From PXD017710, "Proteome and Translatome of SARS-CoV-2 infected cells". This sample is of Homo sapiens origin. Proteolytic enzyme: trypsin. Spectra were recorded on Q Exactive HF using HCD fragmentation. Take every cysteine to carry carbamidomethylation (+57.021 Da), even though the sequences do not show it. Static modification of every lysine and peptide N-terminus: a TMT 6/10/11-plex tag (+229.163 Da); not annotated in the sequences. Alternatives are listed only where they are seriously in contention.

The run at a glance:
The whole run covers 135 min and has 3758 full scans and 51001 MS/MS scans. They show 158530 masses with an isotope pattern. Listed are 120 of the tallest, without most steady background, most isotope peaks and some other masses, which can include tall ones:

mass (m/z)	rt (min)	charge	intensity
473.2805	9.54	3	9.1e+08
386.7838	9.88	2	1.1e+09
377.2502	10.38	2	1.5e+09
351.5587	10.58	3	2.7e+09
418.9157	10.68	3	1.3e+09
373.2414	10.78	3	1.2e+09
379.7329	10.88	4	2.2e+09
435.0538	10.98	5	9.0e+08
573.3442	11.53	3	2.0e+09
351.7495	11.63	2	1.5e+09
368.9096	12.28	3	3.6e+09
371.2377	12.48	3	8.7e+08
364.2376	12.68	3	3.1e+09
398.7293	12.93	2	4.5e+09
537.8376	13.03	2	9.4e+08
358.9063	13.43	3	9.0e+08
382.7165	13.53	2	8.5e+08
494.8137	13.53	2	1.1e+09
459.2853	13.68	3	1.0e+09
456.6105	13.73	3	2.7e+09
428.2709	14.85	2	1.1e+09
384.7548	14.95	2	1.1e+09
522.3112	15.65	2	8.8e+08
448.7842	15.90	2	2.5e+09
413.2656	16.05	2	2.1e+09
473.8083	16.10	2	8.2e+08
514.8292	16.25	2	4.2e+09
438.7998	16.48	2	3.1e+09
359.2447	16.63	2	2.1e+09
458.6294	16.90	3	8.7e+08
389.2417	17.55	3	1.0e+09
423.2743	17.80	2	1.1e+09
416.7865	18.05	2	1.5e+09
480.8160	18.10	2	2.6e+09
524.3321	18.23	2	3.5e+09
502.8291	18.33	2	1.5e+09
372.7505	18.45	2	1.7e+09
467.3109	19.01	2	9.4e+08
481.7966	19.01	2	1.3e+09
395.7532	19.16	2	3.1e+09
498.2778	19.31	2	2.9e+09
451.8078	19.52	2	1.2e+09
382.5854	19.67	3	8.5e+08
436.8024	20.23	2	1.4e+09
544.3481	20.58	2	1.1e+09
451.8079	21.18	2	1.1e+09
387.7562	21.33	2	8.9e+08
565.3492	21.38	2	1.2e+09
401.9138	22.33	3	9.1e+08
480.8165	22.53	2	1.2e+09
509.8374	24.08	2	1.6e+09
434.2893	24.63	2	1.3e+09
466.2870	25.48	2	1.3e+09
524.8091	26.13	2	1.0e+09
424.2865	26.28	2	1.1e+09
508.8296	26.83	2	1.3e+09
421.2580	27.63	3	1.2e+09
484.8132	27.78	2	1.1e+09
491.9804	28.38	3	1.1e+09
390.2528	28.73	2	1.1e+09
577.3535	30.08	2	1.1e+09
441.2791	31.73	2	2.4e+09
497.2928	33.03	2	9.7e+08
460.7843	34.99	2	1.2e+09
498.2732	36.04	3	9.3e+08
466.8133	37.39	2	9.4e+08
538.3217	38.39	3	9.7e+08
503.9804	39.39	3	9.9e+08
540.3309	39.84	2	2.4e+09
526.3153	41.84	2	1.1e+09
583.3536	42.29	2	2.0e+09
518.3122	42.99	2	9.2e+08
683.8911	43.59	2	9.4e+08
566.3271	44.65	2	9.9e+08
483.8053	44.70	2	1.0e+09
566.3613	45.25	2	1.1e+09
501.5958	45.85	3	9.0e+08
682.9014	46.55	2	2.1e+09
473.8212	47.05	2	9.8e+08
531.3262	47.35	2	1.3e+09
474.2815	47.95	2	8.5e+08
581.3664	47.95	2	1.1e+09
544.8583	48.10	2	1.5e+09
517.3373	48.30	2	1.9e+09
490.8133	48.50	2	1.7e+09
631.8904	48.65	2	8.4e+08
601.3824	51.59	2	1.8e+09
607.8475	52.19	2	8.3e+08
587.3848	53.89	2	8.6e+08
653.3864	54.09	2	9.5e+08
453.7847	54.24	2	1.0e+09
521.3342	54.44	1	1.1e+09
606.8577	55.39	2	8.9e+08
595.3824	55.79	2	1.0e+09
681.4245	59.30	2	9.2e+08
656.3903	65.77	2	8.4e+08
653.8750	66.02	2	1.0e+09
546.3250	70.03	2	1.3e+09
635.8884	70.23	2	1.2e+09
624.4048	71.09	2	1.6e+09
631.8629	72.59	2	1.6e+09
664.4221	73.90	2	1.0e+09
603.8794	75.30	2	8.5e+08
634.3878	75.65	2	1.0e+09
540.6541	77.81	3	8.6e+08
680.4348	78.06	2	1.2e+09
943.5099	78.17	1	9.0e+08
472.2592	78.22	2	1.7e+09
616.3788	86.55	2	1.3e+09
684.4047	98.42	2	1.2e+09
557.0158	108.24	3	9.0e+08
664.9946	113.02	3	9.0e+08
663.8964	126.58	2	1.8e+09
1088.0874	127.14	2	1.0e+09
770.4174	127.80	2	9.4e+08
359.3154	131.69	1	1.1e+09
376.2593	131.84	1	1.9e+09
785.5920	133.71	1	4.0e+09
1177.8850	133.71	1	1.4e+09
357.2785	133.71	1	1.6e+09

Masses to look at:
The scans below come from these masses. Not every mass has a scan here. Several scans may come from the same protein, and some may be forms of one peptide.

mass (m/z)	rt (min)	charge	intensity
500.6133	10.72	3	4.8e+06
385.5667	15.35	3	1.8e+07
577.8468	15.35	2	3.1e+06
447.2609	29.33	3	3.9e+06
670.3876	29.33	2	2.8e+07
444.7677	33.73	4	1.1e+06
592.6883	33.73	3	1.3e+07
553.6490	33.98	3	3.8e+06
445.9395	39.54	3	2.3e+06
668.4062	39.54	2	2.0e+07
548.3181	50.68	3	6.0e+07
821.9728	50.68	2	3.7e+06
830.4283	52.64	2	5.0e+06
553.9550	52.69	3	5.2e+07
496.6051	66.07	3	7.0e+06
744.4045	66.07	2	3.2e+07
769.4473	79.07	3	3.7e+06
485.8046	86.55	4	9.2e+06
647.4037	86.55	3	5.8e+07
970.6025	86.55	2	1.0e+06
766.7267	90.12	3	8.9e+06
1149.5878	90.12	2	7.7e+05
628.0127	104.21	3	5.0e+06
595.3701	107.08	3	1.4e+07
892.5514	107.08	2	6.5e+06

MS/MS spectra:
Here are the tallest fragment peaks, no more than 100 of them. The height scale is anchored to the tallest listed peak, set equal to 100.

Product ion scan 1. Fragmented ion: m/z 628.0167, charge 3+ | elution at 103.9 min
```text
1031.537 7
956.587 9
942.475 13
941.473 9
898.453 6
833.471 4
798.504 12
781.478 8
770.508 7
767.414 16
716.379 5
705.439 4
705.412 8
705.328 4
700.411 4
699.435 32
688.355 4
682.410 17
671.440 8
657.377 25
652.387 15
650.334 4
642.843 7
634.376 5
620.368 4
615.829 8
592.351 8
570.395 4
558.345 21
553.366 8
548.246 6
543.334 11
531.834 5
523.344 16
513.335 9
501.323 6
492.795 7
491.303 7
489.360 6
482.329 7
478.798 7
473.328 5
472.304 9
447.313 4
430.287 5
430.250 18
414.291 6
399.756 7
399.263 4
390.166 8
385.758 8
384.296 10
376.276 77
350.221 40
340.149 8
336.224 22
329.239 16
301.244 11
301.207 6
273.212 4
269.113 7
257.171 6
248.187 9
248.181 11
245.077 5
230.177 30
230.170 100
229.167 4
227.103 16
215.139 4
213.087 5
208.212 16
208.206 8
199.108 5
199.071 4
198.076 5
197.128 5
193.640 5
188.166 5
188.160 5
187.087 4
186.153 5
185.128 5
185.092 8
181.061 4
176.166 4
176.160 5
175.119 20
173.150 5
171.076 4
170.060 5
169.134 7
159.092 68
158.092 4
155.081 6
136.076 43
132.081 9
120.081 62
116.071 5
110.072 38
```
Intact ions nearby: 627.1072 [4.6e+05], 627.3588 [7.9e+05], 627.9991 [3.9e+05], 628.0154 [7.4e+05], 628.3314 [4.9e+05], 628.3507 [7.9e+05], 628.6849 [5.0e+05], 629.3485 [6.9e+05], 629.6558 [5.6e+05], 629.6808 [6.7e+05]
Possible peptides:
  RLAEVWMDEFK [99%]
Annotation:
m/z 376.276: y1 +K
m/z 523.344: y2 +F
m/z 652.387: y3 +E
m/z 767.414: y4 +D
m/z 898.453: y5 +M
m/z 193.640: b1++ +R
m/z 570.395: b3 +LA
m/z 699.435: b4 +E
m/z 350.221: b4++
m/z 798.504: b5 +V
m/z 399.756: b5++
m/z 492.795: b6++ +W
m/z 615.829: b8++ +MD
m/z 634.376: y3-H2O
m/z 482.329: b2-NH3
m/z 553.366: b3-NH3
m/z 682.410: b4-NH3
m/z 781.478: b5-NH3
m/z 671.440: a4
m/z 770.508: a5
m/z 120.081: F immonium
m/z 159.092: W immonium
m/z 230.170: whole tag

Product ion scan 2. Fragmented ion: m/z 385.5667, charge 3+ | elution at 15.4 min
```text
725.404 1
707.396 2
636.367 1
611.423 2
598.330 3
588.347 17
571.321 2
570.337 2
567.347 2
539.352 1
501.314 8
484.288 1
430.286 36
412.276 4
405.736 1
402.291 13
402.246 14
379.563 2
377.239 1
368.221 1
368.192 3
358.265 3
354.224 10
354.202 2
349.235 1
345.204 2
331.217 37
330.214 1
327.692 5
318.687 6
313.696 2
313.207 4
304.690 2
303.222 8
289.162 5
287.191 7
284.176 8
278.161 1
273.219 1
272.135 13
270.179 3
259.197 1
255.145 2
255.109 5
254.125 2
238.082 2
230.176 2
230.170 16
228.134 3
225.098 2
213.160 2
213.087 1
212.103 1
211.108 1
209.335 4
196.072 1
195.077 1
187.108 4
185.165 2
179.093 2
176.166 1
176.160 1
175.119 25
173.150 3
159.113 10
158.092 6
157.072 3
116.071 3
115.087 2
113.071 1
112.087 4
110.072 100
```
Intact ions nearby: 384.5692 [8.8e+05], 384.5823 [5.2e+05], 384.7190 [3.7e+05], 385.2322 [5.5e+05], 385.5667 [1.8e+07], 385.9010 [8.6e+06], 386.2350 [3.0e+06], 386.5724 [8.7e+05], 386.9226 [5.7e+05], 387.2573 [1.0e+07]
Possible peptides:
  TVHSVINR [95%]
Annotation:
m/z 175.119: y1 +R
m/z 289.162: y2 +N
m/z 402.246: y3 +I
m/z 501.314: y4 +V
m/z 588.347: y5 +S
m/z 725.404: y6 +H
m/z 331.217: b1 +T
m/z 430.286: b2 +V
m/z 567.347: b3 +H
m/z 284.176: b3++
m/z 327.692: b4++ +S
m/z 158.092: y1-NH3
m/z 272.135: y2-NH3
m/z 484.288: y4-NH3
m/z 570.337: y5-H2O
m/z 571.321: y5-NH3
m/z 707.396: y6-H2O
m/z 354.202: y6-H2O++
m/z 412.276: b2-H2O
m/z 636.367: b4-H2O
m/z 318.687: b4-H2O++
m/z 368.221: b5-H2O++
m/z 303.222: a1
m/z 402.291: a2
m/z 539.352: a3
m/z 379.563: parent-H2O+++
m/z 159.113: internal SV-CO
m/z 185.165: internal VI-CO
m/z 187.108: internal SV
m/z 213.160: internal VI
m/z 225.098: internal HS
m/z 228.134: internal IN
m/z 110.072: H immonium
m/z 112.087: R-NH3 immonium
m/z 230.170: whole tag

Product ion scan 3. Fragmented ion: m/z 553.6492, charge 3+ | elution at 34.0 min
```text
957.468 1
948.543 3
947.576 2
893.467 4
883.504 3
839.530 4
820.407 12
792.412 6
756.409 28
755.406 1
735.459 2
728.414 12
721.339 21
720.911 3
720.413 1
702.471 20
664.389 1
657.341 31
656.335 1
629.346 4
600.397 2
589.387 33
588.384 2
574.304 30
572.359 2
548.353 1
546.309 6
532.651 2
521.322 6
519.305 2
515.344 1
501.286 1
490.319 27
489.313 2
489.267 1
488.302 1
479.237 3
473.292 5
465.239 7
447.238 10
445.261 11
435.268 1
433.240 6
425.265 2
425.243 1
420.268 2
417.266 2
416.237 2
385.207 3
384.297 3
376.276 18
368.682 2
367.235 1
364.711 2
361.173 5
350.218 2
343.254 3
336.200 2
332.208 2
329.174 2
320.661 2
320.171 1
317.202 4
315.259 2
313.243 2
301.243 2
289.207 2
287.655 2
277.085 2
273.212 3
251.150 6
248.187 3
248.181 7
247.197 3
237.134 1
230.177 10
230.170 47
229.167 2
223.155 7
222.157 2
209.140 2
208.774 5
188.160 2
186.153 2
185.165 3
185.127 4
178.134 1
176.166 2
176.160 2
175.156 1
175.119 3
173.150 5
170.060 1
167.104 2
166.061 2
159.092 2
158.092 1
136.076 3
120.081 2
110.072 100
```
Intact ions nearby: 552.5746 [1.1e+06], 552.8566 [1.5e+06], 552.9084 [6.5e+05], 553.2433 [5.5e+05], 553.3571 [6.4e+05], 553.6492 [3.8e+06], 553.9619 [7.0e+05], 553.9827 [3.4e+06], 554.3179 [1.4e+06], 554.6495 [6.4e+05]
Possible peptides:
  SQEM[+15.9949]VHLVNK [99%]
Annotation:
m/z 376.276: y1 +K
m/z 490.319: y2 +N
m/z 589.387: y3 +V
m/z 702.471: y4 +L
m/z 839.530: y5 +H
m/z 420.268: y5++
m/z 317.202: b1 +S
m/z 445.261: b2 +Q
m/z 574.304: b3 +E
m/z 721.339: b4 +M[+15.9949]
m/z 820.407: b5 +V
m/z 957.468: b6 +H
m/z 479.237: b6++
m/z 473.292: y2-NH3
m/z 572.359: y3-NH3
m/z 657.341: b4-CH4SO
m/z 756.409: b5-CH4SO
m/z 893.467: b6-CH4SO
m/z 289.207: a1
m/z 417.266: a2
m/z 546.309: a3
m/z 792.412: a5
m/z 209.140: internal VH-CO
m/z 223.155: internal HL-CO
m/z 237.134: internal VH
m/z 251.150: internal HL
m/z 277.085: internal EM[+15.9949]
m/z 350.218: internal VHL
m/z 110.072: H immonium
m/z 230.170: whole tag

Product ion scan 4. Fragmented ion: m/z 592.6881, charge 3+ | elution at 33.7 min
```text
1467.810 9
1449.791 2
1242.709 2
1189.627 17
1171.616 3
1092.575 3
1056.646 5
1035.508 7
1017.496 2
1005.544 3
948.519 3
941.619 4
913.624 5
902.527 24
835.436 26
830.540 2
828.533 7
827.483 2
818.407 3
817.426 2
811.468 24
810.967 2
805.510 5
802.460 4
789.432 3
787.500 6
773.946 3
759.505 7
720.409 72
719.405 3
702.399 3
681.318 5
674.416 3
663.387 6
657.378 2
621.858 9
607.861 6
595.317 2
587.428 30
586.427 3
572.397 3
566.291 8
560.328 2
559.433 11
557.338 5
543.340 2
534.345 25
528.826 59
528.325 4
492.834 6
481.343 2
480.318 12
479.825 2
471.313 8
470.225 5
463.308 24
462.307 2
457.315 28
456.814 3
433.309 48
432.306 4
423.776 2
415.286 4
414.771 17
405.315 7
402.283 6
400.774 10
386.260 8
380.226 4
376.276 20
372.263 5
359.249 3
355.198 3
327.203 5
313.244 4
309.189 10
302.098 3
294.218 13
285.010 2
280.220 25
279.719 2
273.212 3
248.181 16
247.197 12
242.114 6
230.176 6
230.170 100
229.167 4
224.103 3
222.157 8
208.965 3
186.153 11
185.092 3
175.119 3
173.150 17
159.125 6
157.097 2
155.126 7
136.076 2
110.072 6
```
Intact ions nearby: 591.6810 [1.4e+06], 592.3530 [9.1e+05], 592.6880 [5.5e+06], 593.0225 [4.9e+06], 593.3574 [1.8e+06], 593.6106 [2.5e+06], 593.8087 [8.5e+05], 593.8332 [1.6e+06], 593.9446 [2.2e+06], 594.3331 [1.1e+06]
Possible peptides:
  KPSGLN[+0.9840]GEASK [99%]
Annotation:
m/z 376.276: y1 +K
m/z 463.308: y2 +S
m/z 534.345: y3 +A
m/z 663.387: y4 +E
m/z 720.409: y5 +G
m/z 835.436: y6 +N[+0.9840]
m/z 948.519: y7 +L
m/z 1005.544: y8 +G
m/z 1092.575: y9 +S
m/z 1189.627: y10 +P
m/z 595.317: y10++
m/z 587.428: b1 +K
m/z 294.218: b1++
m/z 386.260: b3++ +PS
m/z 828.533: b4 +G
m/z 414.771: b4++
m/z 941.619: b5 +L
m/z 471.313: b5++
m/z 1056.646: b6 +N[+0.9840]
m/z 528.826: b6++
m/z 557.338: b7++ +G
m/z 1242.709: b8 +E
m/z 621.858: b8++
m/z 657.378: b9++ +A
m/z 359.249: y1-NH3
m/z 702.399: y5-H2O
m/z 817.426: y6-H2O
m/z 818.407: y6-NH3
m/z 1171.616: y10-H2O
m/z 462.307: b5-H2O++
m/z 559.433: a1
m/z 913.624: a5
m/z 157.097: internal PS-CO
m/z 185.092: internal PS
m/z 224.103: internal PSG-H2O
m/z 242.114: internal PSG
m/z 302.098: internal N[+0.9840]GE
m/z 355.198: internal PSGL
m/z 470.225: internal PSGLN[+0.9840]
m/z 230.170: whole tag

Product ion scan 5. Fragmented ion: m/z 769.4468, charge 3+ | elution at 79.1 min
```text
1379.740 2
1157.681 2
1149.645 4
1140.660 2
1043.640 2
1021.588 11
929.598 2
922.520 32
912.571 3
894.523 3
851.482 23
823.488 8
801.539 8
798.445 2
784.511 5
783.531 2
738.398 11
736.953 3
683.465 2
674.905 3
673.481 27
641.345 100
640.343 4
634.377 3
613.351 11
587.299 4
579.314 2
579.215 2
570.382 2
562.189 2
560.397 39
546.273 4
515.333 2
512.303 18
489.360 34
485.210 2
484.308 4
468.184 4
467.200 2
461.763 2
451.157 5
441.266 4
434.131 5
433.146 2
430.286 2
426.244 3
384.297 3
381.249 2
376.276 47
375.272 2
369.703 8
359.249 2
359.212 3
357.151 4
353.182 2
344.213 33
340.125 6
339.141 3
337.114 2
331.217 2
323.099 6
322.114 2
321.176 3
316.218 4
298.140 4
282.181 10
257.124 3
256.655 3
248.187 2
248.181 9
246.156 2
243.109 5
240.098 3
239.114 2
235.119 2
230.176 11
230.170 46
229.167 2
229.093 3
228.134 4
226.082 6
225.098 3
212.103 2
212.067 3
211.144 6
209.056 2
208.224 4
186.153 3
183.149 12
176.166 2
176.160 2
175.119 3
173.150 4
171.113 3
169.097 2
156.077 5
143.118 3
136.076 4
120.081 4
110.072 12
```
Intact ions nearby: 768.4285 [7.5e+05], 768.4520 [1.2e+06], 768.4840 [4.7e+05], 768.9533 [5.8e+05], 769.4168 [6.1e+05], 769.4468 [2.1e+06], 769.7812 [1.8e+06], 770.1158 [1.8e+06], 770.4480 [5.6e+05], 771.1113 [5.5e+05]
Possible peptides:
  NPAEPIAVQNNQQLALK [99%]
Annotation:
m/z 376.276: y1 +K
m/z 489.360: y2 +L
m/z 560.397: y3 +A
m/z 673.481: y4 +L
m/z 801.539: y5 +Q
m/z 929.598: y6 +Q
m/z 1043.640: y7 +N
m/z 1157.681: y8 +N
m/z 344.213: b1 +N
m/z 441.266: b2 +P
m/z 512.303: b3 +A
m/z 641.345: b4 +E
m/z 738.398: b5 +P
m/z 851.482: b6 +I
m/z 922.520: b7 +A
m/z 1021.588: b8 +V
m/z 1149.645: b9 +Q
m/z 359.249: y1-NH3
m/z 784.511: y5-NH3
m/z 912.571: y6-NH3
m/z 1140.660: y8-NH3
m/z 316.218: a1
m/z 484.308: a3
m/z 613.351: a4
m/z 823.488: a6
m/z 894.523: a7
m/z 143.118: internal AV-CO
m/z 169.097: internal PA
m/z 171.113: internal AV
m/z 183.149: internal PI-CO
m/z 211.144: internal PI
m/z 228.134: internal VQ
m/z 229.093: internal NN
m/z 243.109: internal QN
m/z 257.124: internal QQ
m/z 282.181: internal PIA
m/z 298.140: internal PAE
m/z 357.151: internal QNN
m/z 381.249: internal PIAV
m/z 485.210: internal QNNQ
m/z 579.314: internal PAEPIA
m/z 230.170: whole tag

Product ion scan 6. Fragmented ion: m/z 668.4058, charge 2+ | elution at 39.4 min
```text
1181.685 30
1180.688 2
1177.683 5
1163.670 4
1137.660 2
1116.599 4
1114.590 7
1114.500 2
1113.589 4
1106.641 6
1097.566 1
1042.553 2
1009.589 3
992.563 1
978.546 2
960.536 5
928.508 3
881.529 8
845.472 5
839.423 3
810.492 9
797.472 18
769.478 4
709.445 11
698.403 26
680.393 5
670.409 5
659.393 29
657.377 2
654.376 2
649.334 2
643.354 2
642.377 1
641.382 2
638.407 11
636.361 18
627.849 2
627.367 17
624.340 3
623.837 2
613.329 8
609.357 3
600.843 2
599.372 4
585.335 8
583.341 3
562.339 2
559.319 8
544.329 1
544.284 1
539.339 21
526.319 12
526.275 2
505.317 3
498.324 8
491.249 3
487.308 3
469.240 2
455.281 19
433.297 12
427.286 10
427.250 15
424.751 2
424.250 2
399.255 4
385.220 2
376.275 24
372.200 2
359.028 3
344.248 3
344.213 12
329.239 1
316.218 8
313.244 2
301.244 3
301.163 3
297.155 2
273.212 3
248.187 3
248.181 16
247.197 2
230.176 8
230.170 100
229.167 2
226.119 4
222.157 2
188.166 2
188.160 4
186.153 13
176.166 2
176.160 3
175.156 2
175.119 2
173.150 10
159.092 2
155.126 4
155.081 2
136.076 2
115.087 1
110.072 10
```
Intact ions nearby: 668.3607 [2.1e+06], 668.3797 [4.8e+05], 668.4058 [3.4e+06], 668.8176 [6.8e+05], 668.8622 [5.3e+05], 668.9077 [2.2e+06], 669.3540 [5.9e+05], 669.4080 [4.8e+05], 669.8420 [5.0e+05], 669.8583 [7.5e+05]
Possible peptides:
  PQATAVYK [99%]
Annotation:
m/z 376.275: y1 +K
m/z 539.339: y2 +Y
m/z 638.407: y3 +V
m/z 709.445: y4 +A
m/z 810.492: y5 +T
m/z 881.529: y6 +A
m/z 1009.589: y7 +Q
m/z 455.281: b2 +PQ
m/z 526.319: b3 +A
m/z 627.367: b4 +T
m/z 698.403: b5 +A
m/z 797.472: b6 +V
m/z 960.536: b7 +Y
m/z 992.563: y7-NH3
m/z 609.357: b4-H2O
m/z 680.393: b5-H2O
m/z 427.286: a2
m/z 498.324: a3
m/z 599.372: a4
m/z 670.409: a5
m/z 769.478: a6
m/z 136.076: Y immonium
m/z 230.170: whole tag

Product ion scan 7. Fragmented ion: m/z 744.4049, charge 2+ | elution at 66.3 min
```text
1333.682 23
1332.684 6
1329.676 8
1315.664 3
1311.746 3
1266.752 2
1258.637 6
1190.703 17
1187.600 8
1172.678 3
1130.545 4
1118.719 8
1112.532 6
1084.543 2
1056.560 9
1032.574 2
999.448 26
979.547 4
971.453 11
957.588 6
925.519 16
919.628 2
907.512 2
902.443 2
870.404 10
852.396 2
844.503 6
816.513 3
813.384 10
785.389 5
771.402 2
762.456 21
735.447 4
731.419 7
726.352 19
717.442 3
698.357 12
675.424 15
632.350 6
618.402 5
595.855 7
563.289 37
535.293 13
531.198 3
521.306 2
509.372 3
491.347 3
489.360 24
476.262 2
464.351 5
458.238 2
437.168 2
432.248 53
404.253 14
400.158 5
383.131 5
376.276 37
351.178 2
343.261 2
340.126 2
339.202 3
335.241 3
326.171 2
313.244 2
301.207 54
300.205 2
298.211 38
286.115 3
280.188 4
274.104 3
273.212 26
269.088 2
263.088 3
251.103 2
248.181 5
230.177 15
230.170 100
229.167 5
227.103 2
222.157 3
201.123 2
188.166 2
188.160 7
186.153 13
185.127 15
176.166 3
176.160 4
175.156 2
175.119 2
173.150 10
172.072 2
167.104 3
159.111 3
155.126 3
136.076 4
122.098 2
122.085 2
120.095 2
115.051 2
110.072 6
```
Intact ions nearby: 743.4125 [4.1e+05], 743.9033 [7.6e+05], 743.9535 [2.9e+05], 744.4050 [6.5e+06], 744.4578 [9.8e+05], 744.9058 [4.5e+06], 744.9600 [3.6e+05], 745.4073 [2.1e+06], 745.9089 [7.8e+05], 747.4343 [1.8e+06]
Possible peptides:
  AMMYSGELK [99%]
Annotation:
m/z 376.276: y1 +K
m/z 489.360: y2 +L
m/z 618.402: y3 +E
m/z 675.424: y4 +G
m/z 762.456: y5 +S
m/z 925.519: y6 +Y
m/z 1056.560: y7 +M
m/z 1187.600: y8 +M
m/z 301.207: b1 +A
m/z 432.248: b2 +M
m/z 563.289: b3 +M
m/z 726.352: b4 +Y
m/z 813.384: b5 +S
m/z 870.404: b6 +G
m/z 999.448: b7 +E
m/z 1112.532: b8 +L
m/z 907.512: y6-H2O
m/z 852.396: b6-H2O
m/z 273.212: a1
m/z 404.253: a2
m/z 535.293: a3
m/z 698.357: a4
m/z 785.389: a5
m/z 971.453: a7
m/z 1084.543: a8
m/z 251.103: internal YS
m/z 263.088: internal MM
m/z 274.104: internal SGE
m/z 437.168: internal YSGE
m/z 136.076: Y immonium
m/z 230.170: whole tag

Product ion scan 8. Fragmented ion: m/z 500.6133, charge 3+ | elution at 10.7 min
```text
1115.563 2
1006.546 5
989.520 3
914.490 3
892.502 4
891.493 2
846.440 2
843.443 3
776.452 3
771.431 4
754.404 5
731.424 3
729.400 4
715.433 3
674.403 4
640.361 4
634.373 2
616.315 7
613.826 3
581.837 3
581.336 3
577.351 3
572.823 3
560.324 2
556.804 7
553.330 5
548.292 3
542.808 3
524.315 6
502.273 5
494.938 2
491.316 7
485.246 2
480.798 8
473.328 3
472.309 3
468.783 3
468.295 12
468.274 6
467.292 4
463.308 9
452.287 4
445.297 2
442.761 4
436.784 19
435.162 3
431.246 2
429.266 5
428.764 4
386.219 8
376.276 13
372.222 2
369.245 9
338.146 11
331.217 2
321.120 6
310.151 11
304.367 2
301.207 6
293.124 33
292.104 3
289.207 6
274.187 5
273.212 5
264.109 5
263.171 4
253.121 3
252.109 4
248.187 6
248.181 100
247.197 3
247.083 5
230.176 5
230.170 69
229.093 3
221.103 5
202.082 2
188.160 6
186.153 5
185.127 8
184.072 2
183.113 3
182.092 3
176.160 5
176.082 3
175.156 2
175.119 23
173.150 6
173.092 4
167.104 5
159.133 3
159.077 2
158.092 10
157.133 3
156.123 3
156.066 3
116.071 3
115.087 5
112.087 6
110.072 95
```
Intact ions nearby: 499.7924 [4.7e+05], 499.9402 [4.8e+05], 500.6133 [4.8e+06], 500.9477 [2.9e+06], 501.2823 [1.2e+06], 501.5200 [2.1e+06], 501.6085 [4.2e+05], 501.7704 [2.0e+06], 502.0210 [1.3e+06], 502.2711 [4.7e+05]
Possible peptides:
  RPSSNLNNNVR [90%]
Annotation:
m/z 175.119: y1 +R
m/z 274.187: y2 +V
m/z 502.273: y4 +NN
m/z 616.315: y5 +N
m/z 729.400: y6 +L
m/z 843.443: y7 +N
m/z 771.431: b5
m/z 386.219: b5++
m/z 442.761: b6++ +L
m/z 556.804: b8++ +NN
m/z 613.826: b9++ +N
m/z 158.092: y1-NH3
m/z 485.246: y4-NH3
m/z 553.330: b3-NH3
m/z 640.361: b4-NH3
m/z 754.404: b5-NH3
m/z 548.292: b8-NH3++
m/z 494.938: parent-NH3+++
m/z 112.087: R-NH3 immonium
m/z 230.170: whole tag

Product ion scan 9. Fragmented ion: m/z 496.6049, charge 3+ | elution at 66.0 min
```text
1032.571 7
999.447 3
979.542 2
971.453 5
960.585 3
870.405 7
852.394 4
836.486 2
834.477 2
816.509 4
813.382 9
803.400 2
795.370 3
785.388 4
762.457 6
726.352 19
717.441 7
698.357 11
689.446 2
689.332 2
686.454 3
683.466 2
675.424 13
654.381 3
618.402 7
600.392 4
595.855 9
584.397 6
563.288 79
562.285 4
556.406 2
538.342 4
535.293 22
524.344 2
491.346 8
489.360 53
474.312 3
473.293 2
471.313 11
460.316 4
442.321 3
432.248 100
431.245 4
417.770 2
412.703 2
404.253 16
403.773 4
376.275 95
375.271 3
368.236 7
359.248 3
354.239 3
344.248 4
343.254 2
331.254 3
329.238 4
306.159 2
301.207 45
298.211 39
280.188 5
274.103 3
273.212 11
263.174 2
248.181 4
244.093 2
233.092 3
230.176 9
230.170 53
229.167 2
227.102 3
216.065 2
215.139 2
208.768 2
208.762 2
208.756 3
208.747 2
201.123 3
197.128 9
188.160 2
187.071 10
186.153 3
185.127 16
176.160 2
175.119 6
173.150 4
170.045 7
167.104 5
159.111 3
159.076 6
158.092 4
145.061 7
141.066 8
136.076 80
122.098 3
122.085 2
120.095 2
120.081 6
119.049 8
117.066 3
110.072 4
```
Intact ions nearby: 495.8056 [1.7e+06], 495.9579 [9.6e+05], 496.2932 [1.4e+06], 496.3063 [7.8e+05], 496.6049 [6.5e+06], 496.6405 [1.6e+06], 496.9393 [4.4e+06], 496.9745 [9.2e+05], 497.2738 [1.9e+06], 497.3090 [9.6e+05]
Same neutral mass as scan 7, at another charge and at about the same time. Recurring here: scan 7's b5, b6, b7, y1, y2, y3, y4 and y5.
Possible peptides:
  AMMYSGELK [99%]
Annotation:
m/z 376.275: y1 +K
m/z 489.360: y2 +L
m/z 618.402: y3 +E
m/z 675.424: y4 +G
m/z 762.457: y5 +S
m/z 301.207: b1 +A
m/z 432.248: b2 +M
m/z 563.288: b3 +M
m/z 726.352: b4 +Y
m/z 813.382: b5 +S
m/z 870.405: b6 +G
m/z 999.447: b7 +E
m/z 359.248: y1-NH3
m/z 600.392: y3-H2O
m/z 795.370: b5-H2O
m/z 852.394: b6-H2O
m/z 273.212: a1
m/z 404.253: a2
m/z 535.293: a3
m/z 698.357: a4
m/z 785.388: a5
m/z 971.453: a7
m/z 117.066: internal SG-CO
m/z 145.061: internal SG
m/z 159.076: internal GE-CO
m/z 187.071: internal GE
m/z 274.103: internal SGE
m/z 136.076: Y immonium
m/z 230.170: whole tag

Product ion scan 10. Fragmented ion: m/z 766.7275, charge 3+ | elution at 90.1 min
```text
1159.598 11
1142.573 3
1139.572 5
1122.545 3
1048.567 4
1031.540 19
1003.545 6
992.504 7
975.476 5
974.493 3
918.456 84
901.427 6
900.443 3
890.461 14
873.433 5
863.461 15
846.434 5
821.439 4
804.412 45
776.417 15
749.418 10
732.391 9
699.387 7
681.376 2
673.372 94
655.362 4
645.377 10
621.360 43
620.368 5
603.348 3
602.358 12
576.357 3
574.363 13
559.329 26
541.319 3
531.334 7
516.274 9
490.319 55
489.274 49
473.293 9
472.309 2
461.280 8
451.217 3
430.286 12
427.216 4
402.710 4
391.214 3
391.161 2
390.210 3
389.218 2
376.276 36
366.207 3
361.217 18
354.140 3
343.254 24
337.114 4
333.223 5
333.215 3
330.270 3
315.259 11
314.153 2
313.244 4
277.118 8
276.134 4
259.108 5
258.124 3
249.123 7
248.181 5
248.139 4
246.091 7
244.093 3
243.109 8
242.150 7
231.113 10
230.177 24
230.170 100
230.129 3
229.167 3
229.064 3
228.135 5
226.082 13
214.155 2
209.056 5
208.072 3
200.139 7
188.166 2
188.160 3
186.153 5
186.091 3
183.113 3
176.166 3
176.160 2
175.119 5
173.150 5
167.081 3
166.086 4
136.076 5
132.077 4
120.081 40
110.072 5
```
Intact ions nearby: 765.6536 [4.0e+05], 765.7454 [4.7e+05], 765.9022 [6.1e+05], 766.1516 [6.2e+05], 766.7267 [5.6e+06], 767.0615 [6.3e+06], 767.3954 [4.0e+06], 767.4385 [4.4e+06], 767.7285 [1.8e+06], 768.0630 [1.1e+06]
Possible peptides:
  ISENMNLQFENQMNK [99%]
Annotation:
m/z 376.276: y1 +K
m/z 490.319: y2 +N
m/z 621.360: y3 +M
m/z 749.418: y4 +Q
m/z 863.461: y5 +N
m/z 992.504: y6 +E
m/z 1139.572: y7 +F
m/z 343.254: b1 +I
m/z 430.286: b2 +S
m/z 559.329: b3 +E
m/z 673.372: b4 +N
m/z 804.412: b5 +M
m/z 918.456: b6 +N
m/z 1031.540: b7 +L
m/z 1159.598: b8 +Q
m/z 472.309: y2-H2O
m/z 473.293: y2-NH3
m/z 603.348: y3-H2O
m/z 732.391: y4-NH3
m/z 846.434: y5-NH3
m/z 974.493: y6-H2O
m/z 975.476: y6-NH3
m/z 1122.545: y7-NH3
m/z 541.319: b3-H2O
m/z 655.362: b4-H2O
m/z 900.443: b6-H2O
m/z 901.427: b6-NH3
m/z 1142.573: b8-NH3
m/z 315.259: a1
m/z 531.334: a3
m/z 645.377: a4
m/z 776.417: a5
m/z 890.461: a6
m/z 1003.545: a7
m/z 200.139: internal NL-CO
m/z 214.155: internal LQ-CO
m/z 226.082: internal EN-H2O
m/z 228.135: internal NL
m/z 242.150: internal LQ
m/z 243.109: internal NQ
m/z 244.093: internal EN
m/z 246.091: internal NM
m/z 248.139: internal QF-CO
m/z 249.123: internal FE-CO
m/z 259.108: internal FE-H2O
m/z 276.134: internal QF
m/z 277.118: internal FE
m/z 389.218: internal LQF
m/z 391.161: internal FEN
m/z 120.081: F immonium
m/z 230.170: whole tag

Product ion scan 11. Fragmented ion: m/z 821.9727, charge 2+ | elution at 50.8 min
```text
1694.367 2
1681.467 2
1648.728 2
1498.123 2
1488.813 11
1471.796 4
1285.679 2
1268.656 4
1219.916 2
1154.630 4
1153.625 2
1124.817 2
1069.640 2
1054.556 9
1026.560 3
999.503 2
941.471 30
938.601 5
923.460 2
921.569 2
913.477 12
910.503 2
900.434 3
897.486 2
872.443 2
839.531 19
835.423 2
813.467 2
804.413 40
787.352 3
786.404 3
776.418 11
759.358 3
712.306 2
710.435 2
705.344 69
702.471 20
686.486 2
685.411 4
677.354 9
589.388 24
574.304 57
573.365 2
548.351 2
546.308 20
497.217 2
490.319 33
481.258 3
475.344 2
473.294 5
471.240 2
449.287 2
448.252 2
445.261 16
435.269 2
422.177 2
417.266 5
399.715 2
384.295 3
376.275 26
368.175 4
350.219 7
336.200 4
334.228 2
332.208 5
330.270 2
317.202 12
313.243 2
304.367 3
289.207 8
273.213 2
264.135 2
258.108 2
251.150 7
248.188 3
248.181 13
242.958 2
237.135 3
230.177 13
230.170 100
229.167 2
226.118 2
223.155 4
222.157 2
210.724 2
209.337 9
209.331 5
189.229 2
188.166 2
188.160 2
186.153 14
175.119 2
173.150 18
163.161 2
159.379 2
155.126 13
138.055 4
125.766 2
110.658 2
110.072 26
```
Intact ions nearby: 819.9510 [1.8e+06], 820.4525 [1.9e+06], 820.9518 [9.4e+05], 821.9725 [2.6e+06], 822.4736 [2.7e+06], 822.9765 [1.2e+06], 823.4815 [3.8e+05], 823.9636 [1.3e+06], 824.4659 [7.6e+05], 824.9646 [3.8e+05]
Relative to scan 3, this peptide measures about 15.99 Da lighter. The peaks in common include that scan's b1, b2, b3, y1, y2, y3, y4 and y5. Shifted by that mass, divided by the ion's charge: that scan's b4 to 705.344, b5 to 804.413, b6 to 941.471, b6++ to 471.240.
Possible peptides:
  SQEMVHLVNK [99%]
Annotation:
m/z 376.275: y1 +K
m/z 490.319: y2 +N
m/z 589.388: y3 +V
m/z 702.471: y4 +L
m/z 839.531: y5 +H
m/z 938.601: y6 +V
m/z 1069.640: y7 +M
m/z 317.202: b1 +S
m/z 445.261: b2 +Q
m/z 574.304: b3 +E
m/z 705.344: b4 +M
m/z 804.413: b5 +V
m/z 941.471: b6 +H
m/z 471.240: b6++
m/z 1054.556: b7 +L
m/z 1153.625: b8 +V
m/z 473.294: y2-NH3
m/z 921.569: y6-NH3
m/z 786.404: b5-H2O
m/z 923.460: b6-H2O
m/z 289.207: a1
m/z 417.266: a2
m/z 546.308: a3
m/z 677.354: a4
m/z 776.418: a5
m/z 913.477: a6
m/z 1026.560: a7
m/z 223.155: internal HL-CO
m/z 237.135: internal VH
m/z 251.150: internal HL
m/z 258.108: internal QE
m/z 350.219: internal VHL
m/z 368.175: internal MVH
m/z 449.287: internal VHLV
m/z 481.258: internal MVHL
m/z 497.217: internal EMVH
m/z 110.072: H immonium
m/z 230.170: whole tag

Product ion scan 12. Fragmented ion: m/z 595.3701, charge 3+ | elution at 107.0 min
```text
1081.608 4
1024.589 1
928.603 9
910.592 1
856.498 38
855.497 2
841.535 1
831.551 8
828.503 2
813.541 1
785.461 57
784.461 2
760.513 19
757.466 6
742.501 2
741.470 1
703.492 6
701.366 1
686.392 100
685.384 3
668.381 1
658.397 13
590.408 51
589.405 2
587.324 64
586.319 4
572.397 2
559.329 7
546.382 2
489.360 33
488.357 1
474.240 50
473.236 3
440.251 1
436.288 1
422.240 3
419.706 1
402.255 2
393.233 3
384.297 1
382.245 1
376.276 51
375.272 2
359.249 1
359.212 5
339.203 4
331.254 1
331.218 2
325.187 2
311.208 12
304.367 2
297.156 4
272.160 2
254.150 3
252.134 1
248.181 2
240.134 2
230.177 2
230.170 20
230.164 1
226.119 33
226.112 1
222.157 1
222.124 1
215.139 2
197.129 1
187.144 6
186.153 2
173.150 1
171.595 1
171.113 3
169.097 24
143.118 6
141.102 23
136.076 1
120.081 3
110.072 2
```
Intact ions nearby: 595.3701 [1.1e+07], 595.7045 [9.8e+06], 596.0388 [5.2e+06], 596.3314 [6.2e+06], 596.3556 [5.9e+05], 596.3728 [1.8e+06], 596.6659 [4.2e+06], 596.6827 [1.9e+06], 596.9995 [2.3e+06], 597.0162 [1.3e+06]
Possible peptides:
  EDLVVAPAGITLK [99%]
Annotation:
m/z 376.276: y1 +K
m/z 489.360: y2 +L
m/z 590.408: y3 +T
m/z 703.492: y4 +I
m/z 760.513: y5 +G
m/z 831.551: y6 +A
m/z 928.603: y7 +P
m/z 359.212: b1 +E
m/z 474.240: b2 +D
m/z 587.324: b3 +L
m/z 686.392: b4 +V
m/z 785.461: b5 +V
m/z 856.498: b6 +A
m/z 1024.589: b8 +PA
m/z 1081.608: b9 +G
m/z 359.249: y1-NH3
m/z 572.397: y3-H2O
m/z 742.501: y5-H2O
m/z 813.541: y6-H2O
m/z 910.592: y7-H2O
m/z 668.381: b4-H2O
m/z 331.218: a1
m/z 559.329: a3
m/z 658.397: a4
m/z 757.466: a5
m/z 828.503: a6
m/z 141.102: internal AP-CO
m/z 143.118: internal VA-CO
m/z 169.097: internal AP
m/z 171.113: internal VA
m/z 187.144: internal IT-CO
m/z 197.129: internal IT-H2O
m/z 215.139: internal IT
m/z 226.119: internal PAG
m/z 240.134: internal APA
m/z 254.150: internal GIT-H2O
m/z 272.160: internal GIT
m/z 297.156: internal APAG
m/z 339.203: internal VAPA
m/z 440.251: internal PAGIT
m/z 230.170: whole tag

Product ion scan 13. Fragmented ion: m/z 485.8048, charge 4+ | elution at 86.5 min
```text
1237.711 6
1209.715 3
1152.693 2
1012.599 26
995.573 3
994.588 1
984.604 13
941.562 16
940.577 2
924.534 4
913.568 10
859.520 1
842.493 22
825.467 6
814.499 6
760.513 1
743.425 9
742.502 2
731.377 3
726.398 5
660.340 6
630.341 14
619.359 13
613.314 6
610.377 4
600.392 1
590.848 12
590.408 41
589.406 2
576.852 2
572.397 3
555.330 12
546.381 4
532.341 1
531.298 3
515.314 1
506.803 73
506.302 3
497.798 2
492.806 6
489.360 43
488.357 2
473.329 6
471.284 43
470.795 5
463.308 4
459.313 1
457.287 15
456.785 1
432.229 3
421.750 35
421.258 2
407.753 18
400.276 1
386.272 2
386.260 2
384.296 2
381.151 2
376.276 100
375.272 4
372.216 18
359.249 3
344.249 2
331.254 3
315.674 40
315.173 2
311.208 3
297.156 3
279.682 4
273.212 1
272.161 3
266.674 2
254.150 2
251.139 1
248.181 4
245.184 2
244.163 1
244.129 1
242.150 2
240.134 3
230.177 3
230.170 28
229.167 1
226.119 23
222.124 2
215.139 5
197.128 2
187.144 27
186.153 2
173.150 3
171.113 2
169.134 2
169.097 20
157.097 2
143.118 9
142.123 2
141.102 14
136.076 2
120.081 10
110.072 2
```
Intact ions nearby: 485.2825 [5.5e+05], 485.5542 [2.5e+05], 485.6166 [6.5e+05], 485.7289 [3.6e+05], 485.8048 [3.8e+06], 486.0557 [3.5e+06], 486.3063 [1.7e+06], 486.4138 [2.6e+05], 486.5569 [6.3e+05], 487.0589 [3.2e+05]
Relative to scan 12, this peptide measures about 156.10 Da heavier. Recurring here: that scan's y1, y2, y3 and y5. Moved by the same mass: that scan's b1 to 515.314 (b2 here), b2 to 630.341 (b3 here), b3 to 743.425 (b4 here), b4 to 842.493 (b5 here), b5 to 941.562 (b6 here).
Possible peptides:
  REDLVVAPAGITLK [99%]
Annotation:
m/z 376.276: y1 +K
m/z 489.360: y2 +L
m/z 245.184: y2++
m/z 590.408: y3 +T
m/z 760.513: y5 +GI
m/z 386.272: b1 +R
m/z 515.314: b2 +E
m/z 630.341: b3 +D
m/z 315.674: b3++
m/z 743.425: b4 +L
m/z 372.216: b4++
m/z 842.493: b5 +V
m/z 421.750: b5++
m/z 941.562: b6 +V
m/z 471.284: b6++
m/z 1012.599: b7 +A
m/z 506.803: b7++
m/z 555.330: b8++ +P
m/z 590.848: b9++ +A
m/z 1237.711: b10 +G
m/z 619.359: b10++
m/z 359.249: y1-NH3
m/z 572.397: y3-H2O
m/z 742.502: y5-H2O
m/z 613.314: b3-NH3
m/z 726.398: b4-NH3
m/z 825.467: b5-NH3
m/z 924.534: b6-NH3
m/z 994.588: b7-H2O
m/z 995.573: b7-NH3
m/z 497.798: b7-H2O++
m/z 814.499: a5
m/z 913.568: a6
m/z 984.604: a7
m/z 1209.715: a10
m/z 141.102: internal AP-CO
m/z 143.118: internal VA-CO
m/z 169.097: internal AP
m/z 171.113: internal VA
m/z 187.144: internal IT-CO
m/z 197.128: internal IT-H2O
m/z 215.139: internal IT
m/z 226.119: internal PAG
m/z 240.134: internal APA
m/z 242.150: internal AGI
m/z 254.150: internal GIT-H2O
m/z 272.161: internal GIT
m/z 297.156: internal APAG
m/z 230.170: whole tag
Likely interfering peptide: SDVEAIFSK, charge 3, m/z 485.28; its peaks: b2 432.229, y2 463.308, b3 531.298, y3 610.377, b4 660.340, b5 731.377

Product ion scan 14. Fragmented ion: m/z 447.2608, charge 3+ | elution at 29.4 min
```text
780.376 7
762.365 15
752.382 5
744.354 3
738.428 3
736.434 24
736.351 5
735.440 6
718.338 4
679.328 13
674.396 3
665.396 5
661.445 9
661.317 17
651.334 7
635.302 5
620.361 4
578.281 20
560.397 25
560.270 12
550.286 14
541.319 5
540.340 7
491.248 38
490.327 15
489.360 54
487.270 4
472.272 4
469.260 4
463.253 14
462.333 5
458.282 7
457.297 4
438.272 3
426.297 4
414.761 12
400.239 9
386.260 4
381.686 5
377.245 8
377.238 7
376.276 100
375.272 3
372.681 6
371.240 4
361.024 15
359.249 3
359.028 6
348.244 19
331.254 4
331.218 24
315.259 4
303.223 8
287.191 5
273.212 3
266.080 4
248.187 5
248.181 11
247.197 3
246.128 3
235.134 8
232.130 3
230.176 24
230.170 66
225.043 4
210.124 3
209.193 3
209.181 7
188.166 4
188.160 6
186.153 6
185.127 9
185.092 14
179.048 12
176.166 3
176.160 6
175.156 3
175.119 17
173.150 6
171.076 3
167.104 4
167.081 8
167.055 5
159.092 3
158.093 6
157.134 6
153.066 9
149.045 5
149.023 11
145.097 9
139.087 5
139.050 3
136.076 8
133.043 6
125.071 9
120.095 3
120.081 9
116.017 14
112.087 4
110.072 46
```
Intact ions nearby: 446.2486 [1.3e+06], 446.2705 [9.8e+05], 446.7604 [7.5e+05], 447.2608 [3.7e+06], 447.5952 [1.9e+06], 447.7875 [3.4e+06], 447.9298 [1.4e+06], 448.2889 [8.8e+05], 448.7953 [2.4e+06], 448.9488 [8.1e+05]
Possible peptides:
  TCSTTALK [99%]
Annotation:
m/z 376.276: y1 +K
m/z 489.360: y2 +L
m/z 560.397: y3 +A
m/z 661.445: y4 +T
m/z 331.218: b1 +T
m/z 491.248: b2 +C
m/z 578.281: b3 +S
m/z 679.328: b4 +T
m/z 780.376: b5 +T
m/z 359.249: y1-NH3
m/z 560.270: b3-H2O
m/z 661.317: b4-H2O
m/z 762.365: b5-H2O
m/z 303.223: a1
m/z 463.253: a2
m/z 550.286: a3
m/z 651.334: a4
m/z 752.382: a5
m/z 133.043: C(cam) immonium
m/z 230.170: whole tag

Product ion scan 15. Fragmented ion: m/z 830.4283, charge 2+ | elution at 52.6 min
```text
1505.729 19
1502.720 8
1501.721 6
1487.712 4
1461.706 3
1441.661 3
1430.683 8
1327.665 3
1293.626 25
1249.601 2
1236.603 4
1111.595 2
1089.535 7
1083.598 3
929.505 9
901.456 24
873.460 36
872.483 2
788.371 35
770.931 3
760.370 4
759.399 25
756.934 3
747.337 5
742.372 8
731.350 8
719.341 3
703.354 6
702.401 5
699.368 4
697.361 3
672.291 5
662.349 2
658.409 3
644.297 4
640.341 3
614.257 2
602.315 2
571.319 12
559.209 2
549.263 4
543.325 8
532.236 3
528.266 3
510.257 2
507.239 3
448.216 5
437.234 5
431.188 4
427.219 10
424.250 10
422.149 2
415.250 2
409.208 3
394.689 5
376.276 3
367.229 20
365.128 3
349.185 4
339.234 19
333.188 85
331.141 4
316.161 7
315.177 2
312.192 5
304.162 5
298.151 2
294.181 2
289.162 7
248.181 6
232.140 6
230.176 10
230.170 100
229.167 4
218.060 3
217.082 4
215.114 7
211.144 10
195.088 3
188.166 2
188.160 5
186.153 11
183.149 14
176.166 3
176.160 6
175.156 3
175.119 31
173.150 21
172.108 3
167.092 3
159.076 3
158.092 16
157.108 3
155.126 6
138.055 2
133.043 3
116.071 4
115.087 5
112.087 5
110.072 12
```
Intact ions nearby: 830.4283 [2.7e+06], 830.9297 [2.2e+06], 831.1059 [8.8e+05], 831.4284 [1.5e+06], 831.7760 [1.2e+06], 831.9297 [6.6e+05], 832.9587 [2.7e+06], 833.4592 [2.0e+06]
Possible peptides:
  HGFCGIPITDTGR [99%]
Annotation:
m/z 175.119: y1 +R
m/z 232.140: y2 +G
m/z 333.188: y3 +T
m/z 448.216: y4 +D
m/z 549.263: y5 +T
m/z 662.349: y6 +I
m/z 759.399: y7 +P
m/z 872.483: y8 +I
m/z 929.505: y9 +G
m/z 1089.535: y10 +C
m/z 1236.603: y11 +F
m/z 1293.626: y12 +G
m/z 367.229: b1 +H
m/z 424.250: b2 +G
m/z 571.319: b3 +F
m/z 731.350: b4 +C
m/z 788.371: b5 +G
m/z 901.456: b6 +I
m/z 1111.595: b8 +PI
m/z 1327.665: b10 +TD
m/z 157.108: y1-H2O
m/z 158.092: y1-NH3
m/z 215.114: y2-NH3
m/z 315.177: y3-H2O
m/z 316.161: y3-NH3
m/z 431.188: y4-NH3
m/z 532.236: y5-NH3
m/z 742.372: y7-NH3
m/z 339.234: a1
m/z 543.325: a3
m/z 703.354: a4
m/z 873.460: a6
m/z 1083.598: a8
m/z 159.076: internal TG
m/z 183.149: internal IP-CO
m/z 211.144: internal IP
m/z 217.082: internal TD
m/z 218.060: internal CG
m/z 294.181: internal PIT-H2O
m/z 312.192: internal PIT
m/z 331.141: internal CGI
m/z 365.128: internal GFC
m/z 422.149: internal GFCG
m/z 427.219: internal PITD
m/z 528.266: internal PITDT
m/z 110.072: H immonium
m/z 112.087: R-NH3 immonium
m/z 133.043: C(cam) immonium
m/z 230.170: whole tag

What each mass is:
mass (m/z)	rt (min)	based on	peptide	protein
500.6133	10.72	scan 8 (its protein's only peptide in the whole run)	RPSSNLNNNVR	GPATCH2 (rests on one peptide)
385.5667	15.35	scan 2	TVHSVINR	GALNT1 (or a close relative)
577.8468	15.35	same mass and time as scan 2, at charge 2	TVHSVINR	GALNT1 (or a close relative)
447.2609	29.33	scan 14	TCSTTALK	HP1BP3
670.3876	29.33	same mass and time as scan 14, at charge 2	TCSTTALK	HP1BP3
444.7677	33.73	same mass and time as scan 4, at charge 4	KPSGLN[+0.9840]GEASK	CD44
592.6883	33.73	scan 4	KPSGLN[+0.9840]GEASK	CD44
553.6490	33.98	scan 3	SQEM[+15.9949]VHLVNK	CD44
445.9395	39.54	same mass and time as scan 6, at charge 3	PQATAVYK	IMPDH2
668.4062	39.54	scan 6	PQATAVYK	IMPDH2
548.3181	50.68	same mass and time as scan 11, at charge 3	SQEMVHLVNK	CD44
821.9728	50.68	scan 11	SQEMVHLVNK	CD44
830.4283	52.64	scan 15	HGFCGIPITDTGR	IMPDH2
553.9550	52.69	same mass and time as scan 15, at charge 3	HGFCGIPITDTGR	IMPDH2
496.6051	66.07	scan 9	AMMYSGELK	IMPDH2
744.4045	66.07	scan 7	AMMYSGELK	IMPDH2
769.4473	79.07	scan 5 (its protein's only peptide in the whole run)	NPAEPIAVQNNQQLALK	INTS7 (rests on one peptide)
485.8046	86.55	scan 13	REDLVVAPAGITLK	IMPDH2
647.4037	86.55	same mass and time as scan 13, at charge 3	REDLVVAPAGITLK	IMPDH2
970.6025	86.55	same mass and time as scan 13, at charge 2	REDLVVAPAGITLK	IMPDH2
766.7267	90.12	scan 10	ISENMNLQFENQMNK	CCAR1
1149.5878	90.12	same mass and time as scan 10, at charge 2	ISENMNLQFENQMNK	CCAR1
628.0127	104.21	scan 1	RLAEVWMDEFK	GALNT1 (or a close relative)
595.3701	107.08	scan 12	EDLVVAPAGITLK	IMPDH2
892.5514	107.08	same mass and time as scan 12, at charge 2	EDLVVAPAGITLK	IMPDH2

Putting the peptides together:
- Scans 1 and 2: 2 peptides of Polypeptide N-acetylgalactosaminyltransferase 1 (GALNT1, Q10472). These scans cover residues 135-142 and 368-378 of its 559 residues. Each could also come from a close relative.
- Scans 3, 4 and 11: 2 peptides of CD44 antigen (CD44, P16070). These scans cover residues 695-715 of its 742 residues.
- Scans 6, 7, 9, 12, 13 and 15: 5 peptides of Inosine-5'-monophosphate dehydrogenase 2 (IMPDH2, P12268). These scans cover residues 137-149, 182-195, 342-349 and 481-489 of its 514 residues.